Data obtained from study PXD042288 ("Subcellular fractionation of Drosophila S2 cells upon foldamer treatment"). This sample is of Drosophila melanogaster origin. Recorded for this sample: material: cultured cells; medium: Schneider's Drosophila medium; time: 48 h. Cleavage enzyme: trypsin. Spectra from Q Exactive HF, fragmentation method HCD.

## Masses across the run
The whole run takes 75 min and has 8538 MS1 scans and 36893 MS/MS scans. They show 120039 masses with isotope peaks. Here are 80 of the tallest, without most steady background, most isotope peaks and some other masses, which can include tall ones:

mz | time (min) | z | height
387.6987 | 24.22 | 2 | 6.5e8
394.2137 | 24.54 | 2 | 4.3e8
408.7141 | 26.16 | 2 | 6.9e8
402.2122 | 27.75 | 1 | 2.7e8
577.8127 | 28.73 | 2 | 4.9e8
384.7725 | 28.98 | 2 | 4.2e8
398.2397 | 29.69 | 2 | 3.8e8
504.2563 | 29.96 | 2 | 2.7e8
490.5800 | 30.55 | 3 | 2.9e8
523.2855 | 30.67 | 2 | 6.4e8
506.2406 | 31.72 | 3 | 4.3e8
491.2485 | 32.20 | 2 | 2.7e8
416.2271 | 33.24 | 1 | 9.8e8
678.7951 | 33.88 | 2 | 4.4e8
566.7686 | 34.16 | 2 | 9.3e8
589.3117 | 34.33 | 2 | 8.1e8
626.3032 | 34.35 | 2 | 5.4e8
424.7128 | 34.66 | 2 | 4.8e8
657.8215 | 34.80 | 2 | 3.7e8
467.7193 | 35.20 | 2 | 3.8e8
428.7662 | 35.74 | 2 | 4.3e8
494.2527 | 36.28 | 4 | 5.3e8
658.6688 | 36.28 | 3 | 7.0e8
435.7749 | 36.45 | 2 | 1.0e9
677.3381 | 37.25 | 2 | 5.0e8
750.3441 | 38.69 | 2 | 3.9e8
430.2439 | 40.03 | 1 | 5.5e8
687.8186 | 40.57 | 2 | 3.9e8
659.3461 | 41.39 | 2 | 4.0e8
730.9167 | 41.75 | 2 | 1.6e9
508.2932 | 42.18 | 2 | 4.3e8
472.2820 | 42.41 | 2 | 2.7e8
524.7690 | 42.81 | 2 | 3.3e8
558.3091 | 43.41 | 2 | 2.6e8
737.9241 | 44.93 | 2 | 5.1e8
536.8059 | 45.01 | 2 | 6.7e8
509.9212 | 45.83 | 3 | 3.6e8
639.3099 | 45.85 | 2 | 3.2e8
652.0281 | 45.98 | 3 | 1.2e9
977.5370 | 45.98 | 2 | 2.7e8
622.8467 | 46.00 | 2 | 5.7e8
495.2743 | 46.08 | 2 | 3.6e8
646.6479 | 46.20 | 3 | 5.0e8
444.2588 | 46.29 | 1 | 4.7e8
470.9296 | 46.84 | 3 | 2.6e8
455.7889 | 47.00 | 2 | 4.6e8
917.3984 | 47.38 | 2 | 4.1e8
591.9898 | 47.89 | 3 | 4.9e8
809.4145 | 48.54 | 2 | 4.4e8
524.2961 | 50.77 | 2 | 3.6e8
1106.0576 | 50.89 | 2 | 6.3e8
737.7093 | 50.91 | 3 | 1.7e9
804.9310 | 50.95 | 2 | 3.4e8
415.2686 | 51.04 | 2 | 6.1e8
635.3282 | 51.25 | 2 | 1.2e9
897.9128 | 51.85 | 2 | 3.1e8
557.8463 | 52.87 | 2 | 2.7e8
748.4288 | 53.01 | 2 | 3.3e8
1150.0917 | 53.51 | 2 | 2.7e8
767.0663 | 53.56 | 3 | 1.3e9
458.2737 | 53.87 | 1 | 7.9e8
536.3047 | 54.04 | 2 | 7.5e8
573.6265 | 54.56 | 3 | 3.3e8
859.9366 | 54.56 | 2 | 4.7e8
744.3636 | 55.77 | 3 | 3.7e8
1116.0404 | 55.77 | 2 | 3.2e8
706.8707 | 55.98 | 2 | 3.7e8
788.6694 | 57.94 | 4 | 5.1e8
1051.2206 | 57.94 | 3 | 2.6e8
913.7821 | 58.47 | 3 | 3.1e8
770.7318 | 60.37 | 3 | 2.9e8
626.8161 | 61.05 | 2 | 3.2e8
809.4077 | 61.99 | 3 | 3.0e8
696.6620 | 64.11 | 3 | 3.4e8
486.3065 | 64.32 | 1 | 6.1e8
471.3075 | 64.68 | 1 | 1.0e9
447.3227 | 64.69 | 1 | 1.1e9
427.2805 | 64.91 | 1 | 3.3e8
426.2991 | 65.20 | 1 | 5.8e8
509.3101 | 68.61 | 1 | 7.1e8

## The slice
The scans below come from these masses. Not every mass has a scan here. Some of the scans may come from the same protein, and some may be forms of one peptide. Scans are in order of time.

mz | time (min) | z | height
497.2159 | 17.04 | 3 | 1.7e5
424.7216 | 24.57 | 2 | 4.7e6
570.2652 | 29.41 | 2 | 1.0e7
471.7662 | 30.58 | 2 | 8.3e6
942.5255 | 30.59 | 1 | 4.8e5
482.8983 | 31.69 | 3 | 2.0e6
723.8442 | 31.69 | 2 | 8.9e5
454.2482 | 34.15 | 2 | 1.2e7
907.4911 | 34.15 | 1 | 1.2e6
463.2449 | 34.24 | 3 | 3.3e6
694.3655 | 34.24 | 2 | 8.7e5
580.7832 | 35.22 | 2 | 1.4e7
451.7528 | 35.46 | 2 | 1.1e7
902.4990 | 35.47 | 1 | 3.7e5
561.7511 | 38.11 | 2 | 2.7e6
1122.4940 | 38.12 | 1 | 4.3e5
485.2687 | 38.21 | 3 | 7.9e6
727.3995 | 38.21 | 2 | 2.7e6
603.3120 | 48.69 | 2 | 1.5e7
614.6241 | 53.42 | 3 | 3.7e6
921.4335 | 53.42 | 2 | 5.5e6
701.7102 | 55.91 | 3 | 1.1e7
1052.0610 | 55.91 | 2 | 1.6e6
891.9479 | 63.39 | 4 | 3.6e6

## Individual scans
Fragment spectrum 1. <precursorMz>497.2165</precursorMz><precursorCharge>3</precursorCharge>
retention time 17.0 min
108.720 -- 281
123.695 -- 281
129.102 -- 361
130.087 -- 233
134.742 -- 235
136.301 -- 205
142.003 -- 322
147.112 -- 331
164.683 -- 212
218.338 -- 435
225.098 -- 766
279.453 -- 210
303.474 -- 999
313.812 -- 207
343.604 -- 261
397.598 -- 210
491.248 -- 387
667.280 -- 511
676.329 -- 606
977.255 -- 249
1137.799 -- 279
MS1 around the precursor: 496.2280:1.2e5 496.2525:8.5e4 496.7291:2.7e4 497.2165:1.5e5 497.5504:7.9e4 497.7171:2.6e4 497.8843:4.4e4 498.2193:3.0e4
Candidate: SHPGSSNM(ox)GQDSAAK [fairly high, 90%]
Source protein: ethanolamine-phosphate cytidylyltransferase (Pect, Q9VK25)
What each peak is: 129.102 = y1-H2O | 130.087 = y1-NH3 | 147.112 = y1 | 225.098 = b2 | 491.248 = y5 | 667.280 = b7 | 676.329 = y7

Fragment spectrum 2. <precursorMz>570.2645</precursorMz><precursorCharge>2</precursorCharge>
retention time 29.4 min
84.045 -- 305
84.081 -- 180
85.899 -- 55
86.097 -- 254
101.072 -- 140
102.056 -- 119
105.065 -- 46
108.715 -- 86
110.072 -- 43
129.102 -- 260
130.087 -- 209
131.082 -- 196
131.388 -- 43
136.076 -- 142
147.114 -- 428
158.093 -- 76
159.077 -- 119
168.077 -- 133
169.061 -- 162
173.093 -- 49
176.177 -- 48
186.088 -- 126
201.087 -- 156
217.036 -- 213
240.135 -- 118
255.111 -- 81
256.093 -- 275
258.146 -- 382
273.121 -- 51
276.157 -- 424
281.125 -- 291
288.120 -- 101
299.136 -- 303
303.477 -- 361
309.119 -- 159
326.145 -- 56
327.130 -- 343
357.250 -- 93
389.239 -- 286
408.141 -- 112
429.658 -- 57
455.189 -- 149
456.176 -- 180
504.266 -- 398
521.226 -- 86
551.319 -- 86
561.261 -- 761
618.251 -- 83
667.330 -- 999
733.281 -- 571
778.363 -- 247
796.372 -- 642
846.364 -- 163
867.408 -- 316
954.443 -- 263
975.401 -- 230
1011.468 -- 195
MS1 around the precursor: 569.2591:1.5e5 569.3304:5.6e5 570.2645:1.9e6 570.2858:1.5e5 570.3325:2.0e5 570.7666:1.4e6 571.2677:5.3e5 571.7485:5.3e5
Candidate: QGSAEYDIEK [high, 99%]
Source protein: ethanolamine-phosphate cytidylyltransferase (Pect, Q9VK25)
What each peak is: 84.045 = imm(E-H2O) | 84.081 = imm(K-NH3) | 86.097 = imm(L/I) | 101.072 = a1 | 102.056 = imm(E) | 129.102 = y1-H2O | 130.087 = y1-NH3 | 131.082 = int. SA-CO | 136.076 = imm(Y) | 147.114 = y1 | 158.093 = a2 | 159.077 = int. SA | 168.077 = b2-H2O | 169.061 = b2-NH3 | 173.093 = int. AE-CO | 186.088 = b2 | 201.087 = int. AE | 255.111 = b3-H2O | 256.093 = b3-NH3 | 258.146 = y2-H2O | 273.121 = b3 | 276.157 = y2 | 288.120 = int. SAE | 326.145 = b4-H2O | 327.130 = b4-NH3 | 389.239 = y3 | 408.141 = int. EYD | 455.189 = b5-H2O | 456.176 = b5-NH3 | 504.266 = y4 | 521.226 = int. EYDI | 561.261 = precursor-H2O²⁺ | 618.251 = b6-H2O | 667.330 = y5 | 733.281 = b7-H2O | 778.363 = y6-H2O | 796.372 = y6 | 846.364 = b8-H2O | 867.408 = y7 | 954.443 = y8 | 975.401 = b9-H2O | 1011.468 = y9

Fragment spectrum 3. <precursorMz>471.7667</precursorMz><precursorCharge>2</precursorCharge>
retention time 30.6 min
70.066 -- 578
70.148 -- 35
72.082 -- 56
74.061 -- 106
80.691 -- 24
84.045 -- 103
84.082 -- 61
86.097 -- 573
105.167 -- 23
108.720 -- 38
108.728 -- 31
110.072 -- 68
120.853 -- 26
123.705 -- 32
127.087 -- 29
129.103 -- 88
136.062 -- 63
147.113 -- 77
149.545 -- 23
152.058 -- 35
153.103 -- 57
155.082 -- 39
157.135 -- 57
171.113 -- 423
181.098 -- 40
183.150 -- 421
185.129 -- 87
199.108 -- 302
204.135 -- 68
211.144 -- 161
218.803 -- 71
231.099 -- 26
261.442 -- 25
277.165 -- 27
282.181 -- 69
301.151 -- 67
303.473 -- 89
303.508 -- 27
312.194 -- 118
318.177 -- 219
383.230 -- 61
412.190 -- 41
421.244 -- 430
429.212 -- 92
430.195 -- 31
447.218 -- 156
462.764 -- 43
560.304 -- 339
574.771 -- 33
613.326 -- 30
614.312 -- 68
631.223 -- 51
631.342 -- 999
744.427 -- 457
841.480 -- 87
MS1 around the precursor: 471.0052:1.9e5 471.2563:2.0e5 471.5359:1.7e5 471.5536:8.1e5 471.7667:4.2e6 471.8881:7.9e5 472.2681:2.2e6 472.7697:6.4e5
Candidate: TPIALENGK [high, 99%]
Source protein: ethanolamine-phosphate cytidylyltransferase (Pect, Q9VK25)
What each peak is: 70.066 = imm(P) | 74.061 = a1 | 84.045 = imm(E-H2O) | 84.082 = imm(K-NH3) | 86.097 = imm(L/I) | 129.103 = y1-H2O | 147.113 = y1 | 157.135 = int. IA-CO | 171.113 = a2 | 181.098 = b2-H2O | 183.150 = int. PI-CO | 185.129 = int. IA | 199.108 = b2 | 204.135 = y2 | 211.144 = int. PI | 282.181 = int. PIA | 301.151 = y3-NH3 | 312.194 = b3 | 318.177 = y3 | 383.230 = b4 | 421.244 = y8²⁺ | 429.212 = y4-H2O | 430.195 = y4-NH3 | 447.218 = y4 | 462.764 = precursor-H2O²⁺ | 560.304 = y5 | 613.326 = y6-H2O | 614.312 = y6-NH3 | 631.342 = y6 | 744.427 = y7 | 841.480 = y8

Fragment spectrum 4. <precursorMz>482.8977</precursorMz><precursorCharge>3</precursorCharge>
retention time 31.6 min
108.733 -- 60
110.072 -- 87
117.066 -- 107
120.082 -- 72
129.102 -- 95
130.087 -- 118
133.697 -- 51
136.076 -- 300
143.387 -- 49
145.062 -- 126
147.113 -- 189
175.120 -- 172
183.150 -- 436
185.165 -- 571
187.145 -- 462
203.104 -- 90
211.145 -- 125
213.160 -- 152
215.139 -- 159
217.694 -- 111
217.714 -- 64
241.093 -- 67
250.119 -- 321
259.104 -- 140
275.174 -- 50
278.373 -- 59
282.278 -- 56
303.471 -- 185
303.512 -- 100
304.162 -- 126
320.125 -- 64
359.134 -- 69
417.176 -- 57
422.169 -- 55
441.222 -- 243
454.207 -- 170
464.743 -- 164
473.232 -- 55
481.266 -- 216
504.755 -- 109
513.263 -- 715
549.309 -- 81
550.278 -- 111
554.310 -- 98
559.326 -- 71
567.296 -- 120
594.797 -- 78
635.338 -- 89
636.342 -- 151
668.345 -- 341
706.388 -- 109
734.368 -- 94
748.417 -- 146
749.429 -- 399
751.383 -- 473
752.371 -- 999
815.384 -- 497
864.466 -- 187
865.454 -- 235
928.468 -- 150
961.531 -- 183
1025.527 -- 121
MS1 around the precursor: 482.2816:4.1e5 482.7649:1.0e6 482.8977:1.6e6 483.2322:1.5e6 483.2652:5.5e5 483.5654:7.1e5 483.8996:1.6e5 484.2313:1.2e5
Candidate: GSNYPIM(ox)NLHER [high, 99%]
Source protein: ethanolamine-phosphate cytidylyltransferase (Pect, Q9VK25)
What each peak is: 110.072 = imm(H) | 117.066 = a2 | 136.076 = imm(Y) | 145.062 = b2 | 175.120 = y1 | 241.093 = b3-H2O | 259.104 = b3 | 304.162 = y2 | 422.169 = b4 | 441.222 = y3 | 464.743 = y7²⁺ | 481.266 = y8-CH4SO²⁺ | 504.755 = y8-NH3²⁺ | 513.263 = y8²⁺ | 554.310 = y4 | 594.797 = y9²⁺ | 668.345 = y5 | 751.383 = y6-CH4SO | 815.384 = y6 | 864.466 = y7-CH4SO | 928.468 = y7 | 961.531 = y8-CH4SO | 1025.527 = y8

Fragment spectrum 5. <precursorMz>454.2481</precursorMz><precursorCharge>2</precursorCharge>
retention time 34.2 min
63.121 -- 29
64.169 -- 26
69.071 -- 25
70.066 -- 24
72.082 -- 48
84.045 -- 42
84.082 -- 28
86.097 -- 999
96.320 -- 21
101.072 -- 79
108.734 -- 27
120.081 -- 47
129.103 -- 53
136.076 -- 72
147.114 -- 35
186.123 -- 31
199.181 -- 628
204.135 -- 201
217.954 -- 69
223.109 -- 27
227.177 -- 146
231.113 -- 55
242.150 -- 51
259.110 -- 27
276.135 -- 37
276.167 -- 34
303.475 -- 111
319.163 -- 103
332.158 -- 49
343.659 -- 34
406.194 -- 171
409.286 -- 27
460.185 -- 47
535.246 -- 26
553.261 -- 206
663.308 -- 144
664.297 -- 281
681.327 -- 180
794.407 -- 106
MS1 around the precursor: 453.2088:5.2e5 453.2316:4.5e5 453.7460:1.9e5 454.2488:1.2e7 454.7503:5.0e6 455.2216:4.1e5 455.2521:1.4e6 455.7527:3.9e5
Candidate: IIQFSDGK [high, 99%]
Source protein: ethanolamine-phosphate cytidylyltransferase (Pect, Q9VK25)
What each peak is: 84.045 = imm(Q-NH3) | 84.082 = imm(K-NH3) | 86.097 = imm(L/I) | 101.072 = imm(Q) | 120.081 = imm(F) | 129.103 = y1-H2O | 147.114 = y1 | 186.123 = y2-H2O | 199.181 = a2 | 204.135 = y2 | 227.177 = b2 | 242.150 = int. IQ | 276.135 = int. QF | 319.163 = y3 | 332.158 = y6-H2O²⁺ | 406.194 = y4 | 535.246 = y5-H2O | 553.261 = y5 | 663.308 = y6-H2O | 664.297 = y6-NH3 | 681.327 = y6 | 794.407 = y7

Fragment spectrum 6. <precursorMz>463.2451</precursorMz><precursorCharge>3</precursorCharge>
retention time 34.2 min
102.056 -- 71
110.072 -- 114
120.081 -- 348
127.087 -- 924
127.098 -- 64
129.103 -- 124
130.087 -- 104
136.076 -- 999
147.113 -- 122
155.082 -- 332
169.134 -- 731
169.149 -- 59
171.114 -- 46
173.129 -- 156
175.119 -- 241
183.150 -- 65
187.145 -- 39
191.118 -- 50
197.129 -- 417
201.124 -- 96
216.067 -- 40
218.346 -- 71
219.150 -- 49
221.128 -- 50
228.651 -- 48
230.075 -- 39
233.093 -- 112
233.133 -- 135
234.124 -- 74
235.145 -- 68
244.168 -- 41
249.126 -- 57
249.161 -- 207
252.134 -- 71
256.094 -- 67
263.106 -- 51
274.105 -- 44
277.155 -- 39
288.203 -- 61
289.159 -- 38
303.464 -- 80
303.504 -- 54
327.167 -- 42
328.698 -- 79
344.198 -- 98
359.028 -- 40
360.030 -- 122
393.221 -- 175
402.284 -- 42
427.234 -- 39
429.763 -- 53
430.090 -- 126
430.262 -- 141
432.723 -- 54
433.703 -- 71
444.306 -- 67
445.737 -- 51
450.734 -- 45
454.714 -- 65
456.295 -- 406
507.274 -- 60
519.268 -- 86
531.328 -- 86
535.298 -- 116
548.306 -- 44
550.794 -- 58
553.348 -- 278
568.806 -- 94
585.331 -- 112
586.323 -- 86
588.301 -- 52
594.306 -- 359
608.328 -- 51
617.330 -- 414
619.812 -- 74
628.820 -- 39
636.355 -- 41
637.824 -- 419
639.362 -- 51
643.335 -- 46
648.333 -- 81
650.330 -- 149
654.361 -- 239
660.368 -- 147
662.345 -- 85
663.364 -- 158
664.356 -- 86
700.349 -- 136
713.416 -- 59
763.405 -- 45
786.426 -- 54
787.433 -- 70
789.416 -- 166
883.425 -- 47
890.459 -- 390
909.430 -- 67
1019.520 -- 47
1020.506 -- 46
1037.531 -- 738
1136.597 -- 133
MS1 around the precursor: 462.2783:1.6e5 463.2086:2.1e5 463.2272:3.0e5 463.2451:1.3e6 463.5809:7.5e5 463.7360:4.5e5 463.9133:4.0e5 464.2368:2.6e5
Candidate: GPPVFTEEERVK [high, 99%]
Source protein: ethanolamine-phosphate cytidylyltransferase (Pect, Q9VK25)
What each peak is: 102.056 = imm(E) | 120.081 = imm(F) | 127.087 = a2 | 129.103 = y1-H2O | 130.087 = y1-NH3 | 147.113 = y1 | 155.082 = b2 | 234.124 = b3-H2O | 252.134 = b3 | 344.198 = int. PVF | 402.284 = y3 | 445.737 = y7²⁺ | 519.268 = y8²⁺ | 531.328 = y4 | 568.806 = y9²⁺ | 608.328 = y10-H2O²⁺ | 617.330 = y10²⁺ | 643.335 = y5-NH3 | 660.368 = y5 | 789.416 = y6 | 890.459 = y7 | 1019.520 = y8-H2O | 1020.506 = y8-NH3 | 1037.531 = y8 | 1136.597 = y9

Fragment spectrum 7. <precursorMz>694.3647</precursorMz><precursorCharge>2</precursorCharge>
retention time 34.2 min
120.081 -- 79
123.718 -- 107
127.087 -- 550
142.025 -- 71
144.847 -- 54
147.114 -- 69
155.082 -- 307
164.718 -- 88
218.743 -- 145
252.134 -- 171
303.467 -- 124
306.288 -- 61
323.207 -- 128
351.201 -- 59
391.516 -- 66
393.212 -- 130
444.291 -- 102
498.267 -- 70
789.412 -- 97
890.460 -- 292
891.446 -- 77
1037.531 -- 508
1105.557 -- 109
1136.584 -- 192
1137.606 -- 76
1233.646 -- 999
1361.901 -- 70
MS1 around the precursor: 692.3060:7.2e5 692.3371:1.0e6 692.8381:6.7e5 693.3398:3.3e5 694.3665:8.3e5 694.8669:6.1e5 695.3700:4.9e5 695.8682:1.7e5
Same neutral mass as scan 6, in a different charge state and at about the same time. Recurring here: scan 6's b2, b3, y1, y6, y7, y8 and y9.
Candidate: GPPVFTEEERVK [high, 99%]
Source protein: ethanolamine-phosphate cytidylyltransferase (Pect, Q9VK25)
What each peak is: 120.081 = imm(F) | 127.087 = a2 | 147.114 = y1 | 155.082 = b2 | 252.134 = b3 | 323.207 = a4 | 351.201 = b4 | 498.267 = b5 | 789.412 = y6 | 890.460 = y7 | 1037.531 = y8 | 1136.584 = y9 | 1233.646 = y10

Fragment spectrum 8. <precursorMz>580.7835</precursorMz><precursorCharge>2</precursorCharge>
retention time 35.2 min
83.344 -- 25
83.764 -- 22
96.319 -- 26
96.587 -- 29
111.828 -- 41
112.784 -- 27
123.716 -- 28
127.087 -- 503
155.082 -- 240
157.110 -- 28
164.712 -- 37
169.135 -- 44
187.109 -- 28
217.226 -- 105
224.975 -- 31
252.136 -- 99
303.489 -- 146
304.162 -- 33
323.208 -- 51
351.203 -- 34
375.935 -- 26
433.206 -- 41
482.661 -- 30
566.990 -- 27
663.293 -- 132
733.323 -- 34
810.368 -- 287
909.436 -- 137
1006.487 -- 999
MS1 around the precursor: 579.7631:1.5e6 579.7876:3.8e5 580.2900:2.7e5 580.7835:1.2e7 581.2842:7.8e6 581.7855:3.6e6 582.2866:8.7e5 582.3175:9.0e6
Compared with scan 6, the neutral mass is about 227.16 Da lighter. The peaks in common include that scan's b2 and b3. Moved by the same mass: scan 6's y4 to 304.162 (y2 here), y5 to 433.206 (y3 here), y7 to 663.293 (y5 here), y8 to 810.368 (y6 here), y9 to 909.436 (y7 here).
Candidate: GPPVFTEEER [high, 99%]
Source protein: ethanolamine-phosphate cytidylyltransferase (Pect, Q9VK25)
What each peak is: 127.087 = a2 | 155.082 = b2 | 157.110 = y1-H2O | 252.136 = b3 | 304.162 = y2 | 323.208 = a4 | 351.203 = b4 | 433.206 = y3 | 663.293 = y5 | 810.368 = y6 | 909.436 = y7 | 1006.487 = y8

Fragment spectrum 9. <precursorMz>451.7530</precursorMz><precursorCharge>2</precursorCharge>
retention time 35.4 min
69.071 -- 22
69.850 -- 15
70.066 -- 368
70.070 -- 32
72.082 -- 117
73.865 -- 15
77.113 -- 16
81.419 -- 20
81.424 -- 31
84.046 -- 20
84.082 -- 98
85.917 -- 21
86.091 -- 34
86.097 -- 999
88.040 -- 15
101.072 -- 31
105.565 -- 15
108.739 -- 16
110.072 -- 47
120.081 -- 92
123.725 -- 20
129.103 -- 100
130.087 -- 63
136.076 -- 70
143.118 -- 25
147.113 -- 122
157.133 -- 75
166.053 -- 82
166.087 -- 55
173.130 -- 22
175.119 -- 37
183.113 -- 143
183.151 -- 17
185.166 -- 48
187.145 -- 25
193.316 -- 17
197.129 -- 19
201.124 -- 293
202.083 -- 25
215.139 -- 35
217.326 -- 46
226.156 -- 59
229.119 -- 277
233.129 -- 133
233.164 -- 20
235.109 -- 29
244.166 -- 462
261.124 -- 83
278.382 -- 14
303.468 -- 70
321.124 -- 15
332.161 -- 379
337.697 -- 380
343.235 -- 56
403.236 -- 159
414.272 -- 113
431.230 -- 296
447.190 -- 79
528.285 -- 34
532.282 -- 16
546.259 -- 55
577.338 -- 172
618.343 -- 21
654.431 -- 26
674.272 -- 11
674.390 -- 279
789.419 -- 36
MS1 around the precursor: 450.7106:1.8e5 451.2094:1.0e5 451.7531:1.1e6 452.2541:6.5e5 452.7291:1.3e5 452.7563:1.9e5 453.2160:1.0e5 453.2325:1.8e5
Candidate: IDPYAVPK [high, 99%]
Source protein: ethanolamine-phosphate cytidylyltransferase (Pect, Q9VK25)
What each peak is: 70.066 = imm(P) | 72.082 = imm(V) | 84.082 = imm(K-NH3) | 86.097 = imm(L/I) | 88.040 = imm(D) | 129.103 = y1-H2O | 130.087 = y1-NH3 | 136.076 = imm(Y) | 147.113 = y1 | 197.129 = int. VP | 201.124 = a2 | 226.156 = y2-H2O | 229.119 = b2 | 233.129 = int. PY-CO | 235.109 = int. YA | 244.166 = y2 | 261.124 = int. PY | 332.161 = int. PYA | 337.697 = y6²⁺ | 343.235 = y3 | 414.272 = y4 | 431.230 = int. PYAV | 447.190 = int. DPYA | 528.285 = int. PYAVP | 577.338 = y5 | 674.390 = y6 | 789.419 = y7

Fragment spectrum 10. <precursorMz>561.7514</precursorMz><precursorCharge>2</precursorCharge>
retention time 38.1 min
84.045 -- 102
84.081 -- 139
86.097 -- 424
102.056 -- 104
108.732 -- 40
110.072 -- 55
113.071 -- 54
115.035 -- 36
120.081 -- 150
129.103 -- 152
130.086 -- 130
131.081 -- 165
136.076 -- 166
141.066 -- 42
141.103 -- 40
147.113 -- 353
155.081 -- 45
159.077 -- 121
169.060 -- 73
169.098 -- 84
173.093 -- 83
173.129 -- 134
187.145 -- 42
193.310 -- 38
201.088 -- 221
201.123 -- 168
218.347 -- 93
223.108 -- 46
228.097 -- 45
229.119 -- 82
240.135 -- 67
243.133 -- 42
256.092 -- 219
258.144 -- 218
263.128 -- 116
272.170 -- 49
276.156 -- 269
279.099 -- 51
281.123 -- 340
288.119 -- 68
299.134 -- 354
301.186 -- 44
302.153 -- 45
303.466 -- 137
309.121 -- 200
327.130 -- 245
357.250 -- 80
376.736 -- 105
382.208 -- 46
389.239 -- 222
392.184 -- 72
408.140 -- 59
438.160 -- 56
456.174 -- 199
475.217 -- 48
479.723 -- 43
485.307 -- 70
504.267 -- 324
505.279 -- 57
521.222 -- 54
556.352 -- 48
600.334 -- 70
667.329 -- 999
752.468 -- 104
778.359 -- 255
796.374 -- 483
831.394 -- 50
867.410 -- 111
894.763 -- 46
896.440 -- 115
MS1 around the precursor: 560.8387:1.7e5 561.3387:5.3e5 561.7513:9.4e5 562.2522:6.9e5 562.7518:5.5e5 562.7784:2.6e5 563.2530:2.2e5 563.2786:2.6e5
Against scan 2, the neutral mass is about 17.03 Da lighter. Recurring here: scan 2's y1, y2, y3, y4, y5, y6 and y7. Moved by the same mass: that scan's b2 to 169.060, b3 to 256.092.
Candidate: (pyro)-QGSAEYDIEK [high, 99%]
Source protein: ethanolamine-phosphate cytidylyltransferase (Pect, Q9VK25)
What each peak is: 84.045 = a1 | 84.081 = imm(K-NH3) | 86.097 = imm(L/I) | 102.056 = imm(E) | 129.103 = y1-H2O | 130.086 = y1-NH3 | 131.081 = int. SA-CO | 136.076 = imm(Y) | 141.066 = a2 | 147.113 = y1 | 159.077 = int. SA | 169.060 = b2 | 173.093 = int. AE-CO | 201.088 = int. AE | 201.123 = int. DI-CO | 228.097 = a3 | 229.119 = int. DI | 243.133 = int. IE | 256.092 = b3 | 258.144 = y2-H2O | 276.156 = y2 | 279.099 = int. YD | 288.119 = int. SAE | 299.134 = a4 | 309.121 = b4-H2O | 327.130 = b4 | 389.239 = y3 | 392.184 = int. YDI | 408.140 = int. EYD | 438.160 = b5-H2O | 456.174 = b5 | 504.267 = y4 | 521.222 = int. EYDI | 667.329 = y5 | 778.359 = y6-H2O | 796.374 = y6 | 867.410 = y7

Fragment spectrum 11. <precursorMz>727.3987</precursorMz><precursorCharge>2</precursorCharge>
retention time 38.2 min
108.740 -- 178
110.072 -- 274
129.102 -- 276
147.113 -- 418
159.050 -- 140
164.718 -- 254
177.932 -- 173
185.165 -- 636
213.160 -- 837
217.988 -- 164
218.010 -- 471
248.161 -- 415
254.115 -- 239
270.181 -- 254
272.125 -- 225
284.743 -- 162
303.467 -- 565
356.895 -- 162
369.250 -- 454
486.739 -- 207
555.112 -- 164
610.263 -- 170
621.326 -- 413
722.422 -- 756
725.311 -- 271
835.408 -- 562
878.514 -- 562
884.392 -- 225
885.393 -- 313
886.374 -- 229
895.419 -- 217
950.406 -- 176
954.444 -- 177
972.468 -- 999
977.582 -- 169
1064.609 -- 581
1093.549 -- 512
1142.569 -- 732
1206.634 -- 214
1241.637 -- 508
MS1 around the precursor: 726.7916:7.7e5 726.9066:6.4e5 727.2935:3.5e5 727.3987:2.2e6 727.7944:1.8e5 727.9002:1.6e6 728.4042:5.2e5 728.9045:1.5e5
Candidate: VIVGIHTDEEITK [high, 99%]
Source protein: ethanolamine-phosphate cytidylyltransferase (Pect, Q9VK25)
What each peak is: 110.072 = imm(H) | 129.102 = y1-H2O | 147.113 = y1 | 185.165 = a2 | 213.160 = b2 | 248.161 = y2 | 270.181 = int. IVG | 369.250 = b4 | 486.739 = y8²⁺ | 621.326 = y11²⁺ | 835.408 = y7 | 954.444 = y8-H2O | 972.468 = y8 | 1093.549 = b10 | 1142.569 = y10 | 1206.634 = b11 | 1241.637 = y11

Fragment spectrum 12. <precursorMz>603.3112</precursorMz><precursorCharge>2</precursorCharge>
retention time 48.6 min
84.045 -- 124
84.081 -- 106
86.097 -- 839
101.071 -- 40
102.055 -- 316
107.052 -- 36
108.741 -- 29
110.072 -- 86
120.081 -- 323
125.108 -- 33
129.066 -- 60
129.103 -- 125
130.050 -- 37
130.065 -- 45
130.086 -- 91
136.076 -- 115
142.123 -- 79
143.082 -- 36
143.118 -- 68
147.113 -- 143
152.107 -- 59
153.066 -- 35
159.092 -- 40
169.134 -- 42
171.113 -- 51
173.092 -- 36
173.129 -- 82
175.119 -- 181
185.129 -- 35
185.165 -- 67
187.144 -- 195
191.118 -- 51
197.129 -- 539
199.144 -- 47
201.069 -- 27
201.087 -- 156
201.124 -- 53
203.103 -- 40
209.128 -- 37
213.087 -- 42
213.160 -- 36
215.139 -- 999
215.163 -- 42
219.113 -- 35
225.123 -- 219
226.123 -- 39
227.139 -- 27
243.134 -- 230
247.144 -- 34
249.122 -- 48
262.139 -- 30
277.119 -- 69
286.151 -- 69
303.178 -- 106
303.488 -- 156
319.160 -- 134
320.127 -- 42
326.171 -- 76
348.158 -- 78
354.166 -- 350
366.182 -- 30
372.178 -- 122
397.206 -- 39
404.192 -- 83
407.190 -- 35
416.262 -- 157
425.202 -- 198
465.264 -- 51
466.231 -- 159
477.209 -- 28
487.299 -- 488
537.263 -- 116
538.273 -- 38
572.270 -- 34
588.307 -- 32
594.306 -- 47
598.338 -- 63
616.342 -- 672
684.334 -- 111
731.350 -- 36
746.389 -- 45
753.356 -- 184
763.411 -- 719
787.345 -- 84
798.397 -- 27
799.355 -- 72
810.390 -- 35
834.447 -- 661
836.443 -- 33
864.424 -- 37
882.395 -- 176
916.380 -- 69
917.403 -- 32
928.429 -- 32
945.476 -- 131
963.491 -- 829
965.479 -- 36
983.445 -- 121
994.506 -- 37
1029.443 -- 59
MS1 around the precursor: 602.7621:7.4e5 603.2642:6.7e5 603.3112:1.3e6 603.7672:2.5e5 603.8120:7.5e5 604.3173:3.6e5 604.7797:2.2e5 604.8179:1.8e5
Candidate: EIEAFEALQR [high, 99%]
Source protein: ethanolamine-phosphate cytidylyltransferase (Pect, Q9VK25)
What each peak is: 84.045 = imm(E-H2O) | 86.097 = imm(L/I) | 101.071 = imm(Q) | 102.055 = a1 | 120.081 = imm(F) | 173.092 = int. EA-CO | 175.119 = y1 | 185.129 = int. AL | 191.118 = int. AF-CO | 201.087 = int. EA | 215.139 = a2 | 219.113 = int. AF | 225.123 = b2-H2O | 243.134 = b2 | 249.122 = int. FE-CO | 277.119 = int. FE | 286.151 = y2-NH3 | 303.178 = y2 | 348.158 = int. EAF | 354.166 = b3-H2O | 372.178 = b3 | 416.262 = y3 | 425.202 = b4-H2O | 487.299 = y4 | 572.270 = b5-H2O | 594.306 = precursor-H2O²⁺ | 616.342 = y5 | 746.389 = y6-NH3 | 763.411 = y6 | 834.447 = y7 | 945.476 = y8-H2O | 963.491 = y8

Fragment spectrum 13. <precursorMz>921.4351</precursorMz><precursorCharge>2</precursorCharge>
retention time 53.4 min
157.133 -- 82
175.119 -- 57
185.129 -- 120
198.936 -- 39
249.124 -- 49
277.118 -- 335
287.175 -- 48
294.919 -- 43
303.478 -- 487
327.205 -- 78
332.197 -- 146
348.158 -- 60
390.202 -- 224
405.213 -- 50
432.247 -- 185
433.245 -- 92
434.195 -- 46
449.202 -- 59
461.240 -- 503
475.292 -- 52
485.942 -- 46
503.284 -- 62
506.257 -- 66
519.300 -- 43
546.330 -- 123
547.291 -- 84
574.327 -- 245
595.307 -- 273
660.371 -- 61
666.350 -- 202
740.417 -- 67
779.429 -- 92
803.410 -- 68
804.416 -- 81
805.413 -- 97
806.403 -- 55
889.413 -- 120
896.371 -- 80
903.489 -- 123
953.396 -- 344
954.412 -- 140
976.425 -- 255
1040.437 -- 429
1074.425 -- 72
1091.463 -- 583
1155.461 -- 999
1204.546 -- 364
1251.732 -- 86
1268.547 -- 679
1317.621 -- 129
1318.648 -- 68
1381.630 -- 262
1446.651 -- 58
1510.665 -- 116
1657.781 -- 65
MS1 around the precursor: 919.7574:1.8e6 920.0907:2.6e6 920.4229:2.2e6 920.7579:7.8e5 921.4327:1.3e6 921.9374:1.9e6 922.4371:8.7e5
Candidate: AIFELIDSGNEM(ox)TTER [high, 99%]
Source protein: ethanolamine-phosphate cytidylyltransferase (Pect, Q9VK25)
What each peak is: 157.133 = a2 | 175.119 = y1 | 185.129 = b2 | 249.124 = int. FE-CO | 277.118 = int. FE | 332.197 = b3 | 390.202 = int. IFE | 405.213 = y3 | 433.245 = a4 | 461.240 = b4 | 503.284 = int. IFEL | 506.257 = y4 | 546.330 = a5 | 574.327 = b5 | 896.371 = y7 | 953.396 = y8 | 1040.437 = y9 | 1091.463 = y10-CH4SO | 1155.461 = y10 | 1204.546 = y11-CH4SO | 1268.547 = y11 | 1317.621 = y12-CH4SO | 1381.630 = y12 | 1510.665 = y13

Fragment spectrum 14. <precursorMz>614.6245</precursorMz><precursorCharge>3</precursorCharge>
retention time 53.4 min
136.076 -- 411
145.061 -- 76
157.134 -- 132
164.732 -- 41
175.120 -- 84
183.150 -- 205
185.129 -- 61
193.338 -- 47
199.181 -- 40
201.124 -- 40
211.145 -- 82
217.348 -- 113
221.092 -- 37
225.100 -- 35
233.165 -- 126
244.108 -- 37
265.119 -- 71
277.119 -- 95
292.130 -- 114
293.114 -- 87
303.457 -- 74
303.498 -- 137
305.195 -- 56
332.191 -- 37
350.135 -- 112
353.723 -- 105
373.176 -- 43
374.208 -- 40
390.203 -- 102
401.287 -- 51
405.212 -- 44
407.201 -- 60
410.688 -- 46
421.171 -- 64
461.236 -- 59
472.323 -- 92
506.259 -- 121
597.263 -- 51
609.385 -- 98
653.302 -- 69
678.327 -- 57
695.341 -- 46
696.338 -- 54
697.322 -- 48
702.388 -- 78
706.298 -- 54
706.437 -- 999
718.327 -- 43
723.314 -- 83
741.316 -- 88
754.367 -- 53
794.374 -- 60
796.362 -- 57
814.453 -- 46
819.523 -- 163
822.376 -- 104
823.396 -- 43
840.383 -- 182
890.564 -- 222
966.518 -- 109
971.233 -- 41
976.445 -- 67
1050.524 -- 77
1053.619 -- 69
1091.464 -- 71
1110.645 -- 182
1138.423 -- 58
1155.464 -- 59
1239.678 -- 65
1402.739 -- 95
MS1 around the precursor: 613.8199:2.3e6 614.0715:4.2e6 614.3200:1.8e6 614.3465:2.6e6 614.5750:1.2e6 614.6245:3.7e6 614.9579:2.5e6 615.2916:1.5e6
Same neutral mass as scan 13, in a different charge state and at about the same time. Recurring here: that scan's b2, b4, y1, y3, y4 and y10.
Candidate: AIFELIDSGNEM(ox)TTER [fairly high, 90%]
Source protein: ethanolamine-phosphate cytidylyltransferase (Pect, Q9VK25)
What each peak is: 157.134 = a2 | 175.120 = y1 | 185.129 = b2 | 405.212 = y3 | 461.236 = b4 | 506.259 = y4 | 653.302 = y5 | 1091.464 = y10-CH4SO | 1138.423 = y10-NH3 | 1155.464 = y10

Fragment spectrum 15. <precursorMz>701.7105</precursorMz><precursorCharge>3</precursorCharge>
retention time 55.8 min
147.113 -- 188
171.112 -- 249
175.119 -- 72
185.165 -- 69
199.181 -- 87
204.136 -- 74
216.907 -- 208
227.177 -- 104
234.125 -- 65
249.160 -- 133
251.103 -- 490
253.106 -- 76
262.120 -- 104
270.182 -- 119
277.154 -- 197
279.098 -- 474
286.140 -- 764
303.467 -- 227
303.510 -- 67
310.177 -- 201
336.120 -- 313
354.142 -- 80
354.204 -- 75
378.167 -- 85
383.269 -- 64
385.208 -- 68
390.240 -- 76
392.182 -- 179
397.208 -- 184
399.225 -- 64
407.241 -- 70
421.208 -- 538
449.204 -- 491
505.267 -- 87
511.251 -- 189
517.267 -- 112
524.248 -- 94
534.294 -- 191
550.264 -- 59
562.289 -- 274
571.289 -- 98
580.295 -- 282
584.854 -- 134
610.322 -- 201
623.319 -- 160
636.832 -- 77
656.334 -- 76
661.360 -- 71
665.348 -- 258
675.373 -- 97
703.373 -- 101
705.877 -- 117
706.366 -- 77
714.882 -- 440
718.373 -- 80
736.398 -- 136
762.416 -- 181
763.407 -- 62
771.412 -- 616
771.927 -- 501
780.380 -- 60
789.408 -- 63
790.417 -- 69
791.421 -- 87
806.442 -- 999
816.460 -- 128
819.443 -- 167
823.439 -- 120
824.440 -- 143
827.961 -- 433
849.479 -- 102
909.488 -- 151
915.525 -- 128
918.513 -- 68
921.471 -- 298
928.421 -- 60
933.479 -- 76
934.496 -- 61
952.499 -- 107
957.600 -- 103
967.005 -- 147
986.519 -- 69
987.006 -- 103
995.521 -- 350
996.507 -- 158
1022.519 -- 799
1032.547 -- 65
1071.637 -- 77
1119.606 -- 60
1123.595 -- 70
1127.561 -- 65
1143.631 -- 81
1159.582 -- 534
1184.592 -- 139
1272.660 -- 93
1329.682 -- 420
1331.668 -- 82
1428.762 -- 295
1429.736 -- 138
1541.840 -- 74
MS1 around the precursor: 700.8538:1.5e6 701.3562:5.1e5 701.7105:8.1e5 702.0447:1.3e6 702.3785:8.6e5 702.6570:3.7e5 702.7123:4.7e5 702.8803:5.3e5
Candidate: LGDYLIVGLHTDPVVNSYK [high, 99%]
Source protein: ethanolamine-phosphate cytidylyltransferase (Pect, Q9VK25)
What each peak is: 147.113 = y1 | 171.112 = b2 | 199.181 = int. LI-CO | 227.177 = int. LI | 249.160 = int. YL-CO | 251.103 = int. SY | 270.182 = int. IVG | 277.154 = int. YL | 279.098 = int. DY | 286.140 = b3 | 310.177 = y2 | 336.120 = int. GDY | 354.142 = int. HTD | 383.269 = int. LIVG | 390.240 = int. YLI | 392.182 = int. DYL | 397.208 = y3 | 407.241 = int. VGLH | 421.208 = a4 | 449.204 = b4 | 505.267 = int. DYLI | 511.251 = y4 | 534.294 = a5 | 562.289 = b5 | 571.289 = y10-H2O²⁺ | 580.295 = y10²⁺ | 610.322 = y5 | 636.832 = y11²⁺ | 656.334 = y12-H2O²⁺ | 665.348 = y12²⁺ | 675.373 = b6 | 705.877 = y13-H2O²⁺ | 706.366 = y13-NH3²⁺ | 714.882 = y13²⁺ | 762.416 = y14-H2O²⁺ | 771.412 = y14²⁺ | 789.408 = y7-NH3 | 806.442 = y7 | 819.443 = y15-NH3²⁺ | 827.961 = y15²⁺ | 909.488 = y16²⁺ | 921.471 = y8 | 967.005 = y17²⁺ | 986.519 = y18-H2O²⁺ | 987.006 = y18-NH3²⁺ | 995.521 = y18²⁺ | 1022.519 = y9 | 1159.582 = y10 | 1272.660 = y11 | 1329.682 = y12 | 1428.762 = y13 | 1541.840 = y14

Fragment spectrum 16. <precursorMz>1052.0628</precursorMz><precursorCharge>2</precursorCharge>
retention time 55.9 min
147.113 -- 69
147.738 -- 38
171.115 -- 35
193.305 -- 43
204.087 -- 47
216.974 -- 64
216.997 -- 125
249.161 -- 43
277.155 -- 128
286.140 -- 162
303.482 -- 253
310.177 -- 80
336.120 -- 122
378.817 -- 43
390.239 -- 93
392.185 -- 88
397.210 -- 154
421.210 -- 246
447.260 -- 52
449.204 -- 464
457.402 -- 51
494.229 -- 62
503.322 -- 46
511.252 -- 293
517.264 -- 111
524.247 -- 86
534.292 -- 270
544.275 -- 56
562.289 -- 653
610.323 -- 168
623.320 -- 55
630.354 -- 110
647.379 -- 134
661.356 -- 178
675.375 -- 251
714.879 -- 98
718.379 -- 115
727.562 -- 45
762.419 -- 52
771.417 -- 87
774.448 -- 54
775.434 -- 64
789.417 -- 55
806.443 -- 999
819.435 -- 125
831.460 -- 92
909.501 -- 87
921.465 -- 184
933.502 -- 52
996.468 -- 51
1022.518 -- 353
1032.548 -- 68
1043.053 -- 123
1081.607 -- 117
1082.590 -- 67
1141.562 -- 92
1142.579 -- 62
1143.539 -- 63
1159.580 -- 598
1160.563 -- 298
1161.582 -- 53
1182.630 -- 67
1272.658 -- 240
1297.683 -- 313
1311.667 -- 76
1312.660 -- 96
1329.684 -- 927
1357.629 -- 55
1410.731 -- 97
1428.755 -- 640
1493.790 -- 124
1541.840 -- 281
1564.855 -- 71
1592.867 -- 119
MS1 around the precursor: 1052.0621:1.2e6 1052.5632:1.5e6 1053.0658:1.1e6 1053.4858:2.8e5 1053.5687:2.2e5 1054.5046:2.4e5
Same neutral mass as scan 15, at another charge and at about the same time. Shared peaks include that scan's y10, y11, y12, y13, y13²⁺, y14, y14²⁺ and y16²⁺.
Candidate: LGDYLIVGLHTDPVVNSYK [high, 99%]
Source protein: ethanolamine-phosphate cytidylyltransferase (Pect, Q9VK25)
What each peak is: 147.113 = y1 | 171.115 = b2 | 249.161 = int. YL-CO | 277.155 = int. YL | 286.140 = b3 | 310.177 = y2 | 336.120 = int. GDY | 390.239 = int. YLI | 392.185 = int. DYL | 397.210 = y3 | 421.210 = a4 | 449.204 = b4 | 494.229 = y4-NH3 | 511.252 = y4 | 534.292 = a5 | 544.275 = b5-H2O | 562.289 = b5 | 610.323 = y5 | 647.379 = a6 | 675.375 = b6 | 714.879 = y13²⁺ | 762.419 = y14-H2O²⁺ | 771.417 = y14²⁺ | 774.448 = b7 | 789.417 = y7-NH3 | 806.443 = y7 | 831.460 = b8 | 909.501 = y16²⁺ | 921.465 = y8 | 1022.518 = y9 | 1043.053 = precursor-H2O²⁺ | 1081.607 = b10 | 1141.562 = y10-H2O | 1159.580 = y10 | 1272.658 = y11 | 1297.683 = b12 | 1311.667 = y12-H2O | 1312.660 = y12-NH3 | 1329.684 = y12 | 1410.731 = y13-H2O | 1428.755 = y13 | 1493.790 = b14 | 1541.840 = y14 | 1592.867 = b15

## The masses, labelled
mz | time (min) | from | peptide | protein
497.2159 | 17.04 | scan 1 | SHPGSSNM(ox)GQDSAAK | Pect
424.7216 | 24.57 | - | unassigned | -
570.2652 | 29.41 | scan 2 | QGSAEYDIEK | Pect
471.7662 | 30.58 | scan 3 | TPIALENGK | Pect
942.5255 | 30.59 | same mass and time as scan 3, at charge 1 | TPIALENGK | Pect
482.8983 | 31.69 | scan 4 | GSNYPIM(ox)NLHER | Pect
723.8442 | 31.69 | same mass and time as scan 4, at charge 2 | GSNYPIM(ox)NLHER | Pect
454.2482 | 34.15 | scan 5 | IIQFSDGK | Pect
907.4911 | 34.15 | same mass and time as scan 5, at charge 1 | IIQFSDGK | Pect
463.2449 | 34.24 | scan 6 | GPPVFTEEERVK | Pect
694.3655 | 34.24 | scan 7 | GPPVFTEEERVK | Pect
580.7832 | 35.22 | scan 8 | GPPVFTEEER | Pect
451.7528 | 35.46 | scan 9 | IDPYAVPK | Pect
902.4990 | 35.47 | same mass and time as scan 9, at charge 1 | IDPYAVPK | Pect
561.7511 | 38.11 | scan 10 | (pyro)-QGSAEYDIEK | Pect
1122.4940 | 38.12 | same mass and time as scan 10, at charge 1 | (pyro)-QGSAEYDIEK | Pect
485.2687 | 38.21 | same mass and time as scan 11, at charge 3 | VIVGIHTDEEITK | Pect
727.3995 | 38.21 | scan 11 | VIVGIHTDEEITK | Pect
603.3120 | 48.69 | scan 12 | EIEAFEALQR | Pect
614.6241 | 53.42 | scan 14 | AIFELIDSGNEM(ox)TTER | Pect
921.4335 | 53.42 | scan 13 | AIFELIDSGNEM(ox)TTER | Pect
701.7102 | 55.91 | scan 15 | LGDYLIVGLHTDPVVNSYK | Pect
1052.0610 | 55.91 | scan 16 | LGDYLIVGLHTDPVVNSYK | Pect
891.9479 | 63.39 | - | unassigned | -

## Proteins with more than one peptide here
- Scans 1, 2, 3, 4, 5, 6, 7, 8, 9, 10, 11, 12, 13, 14, 15 and 16: 12 peptides of ethanolamine-phosphate cytidylyltransferase (Pect, Q9VK25). These scans cover residues 50-62, 65-76, 161-170, 181-195, 211-218, 250-280, 319-335, 338-353 and 376-385 of its 393 residues.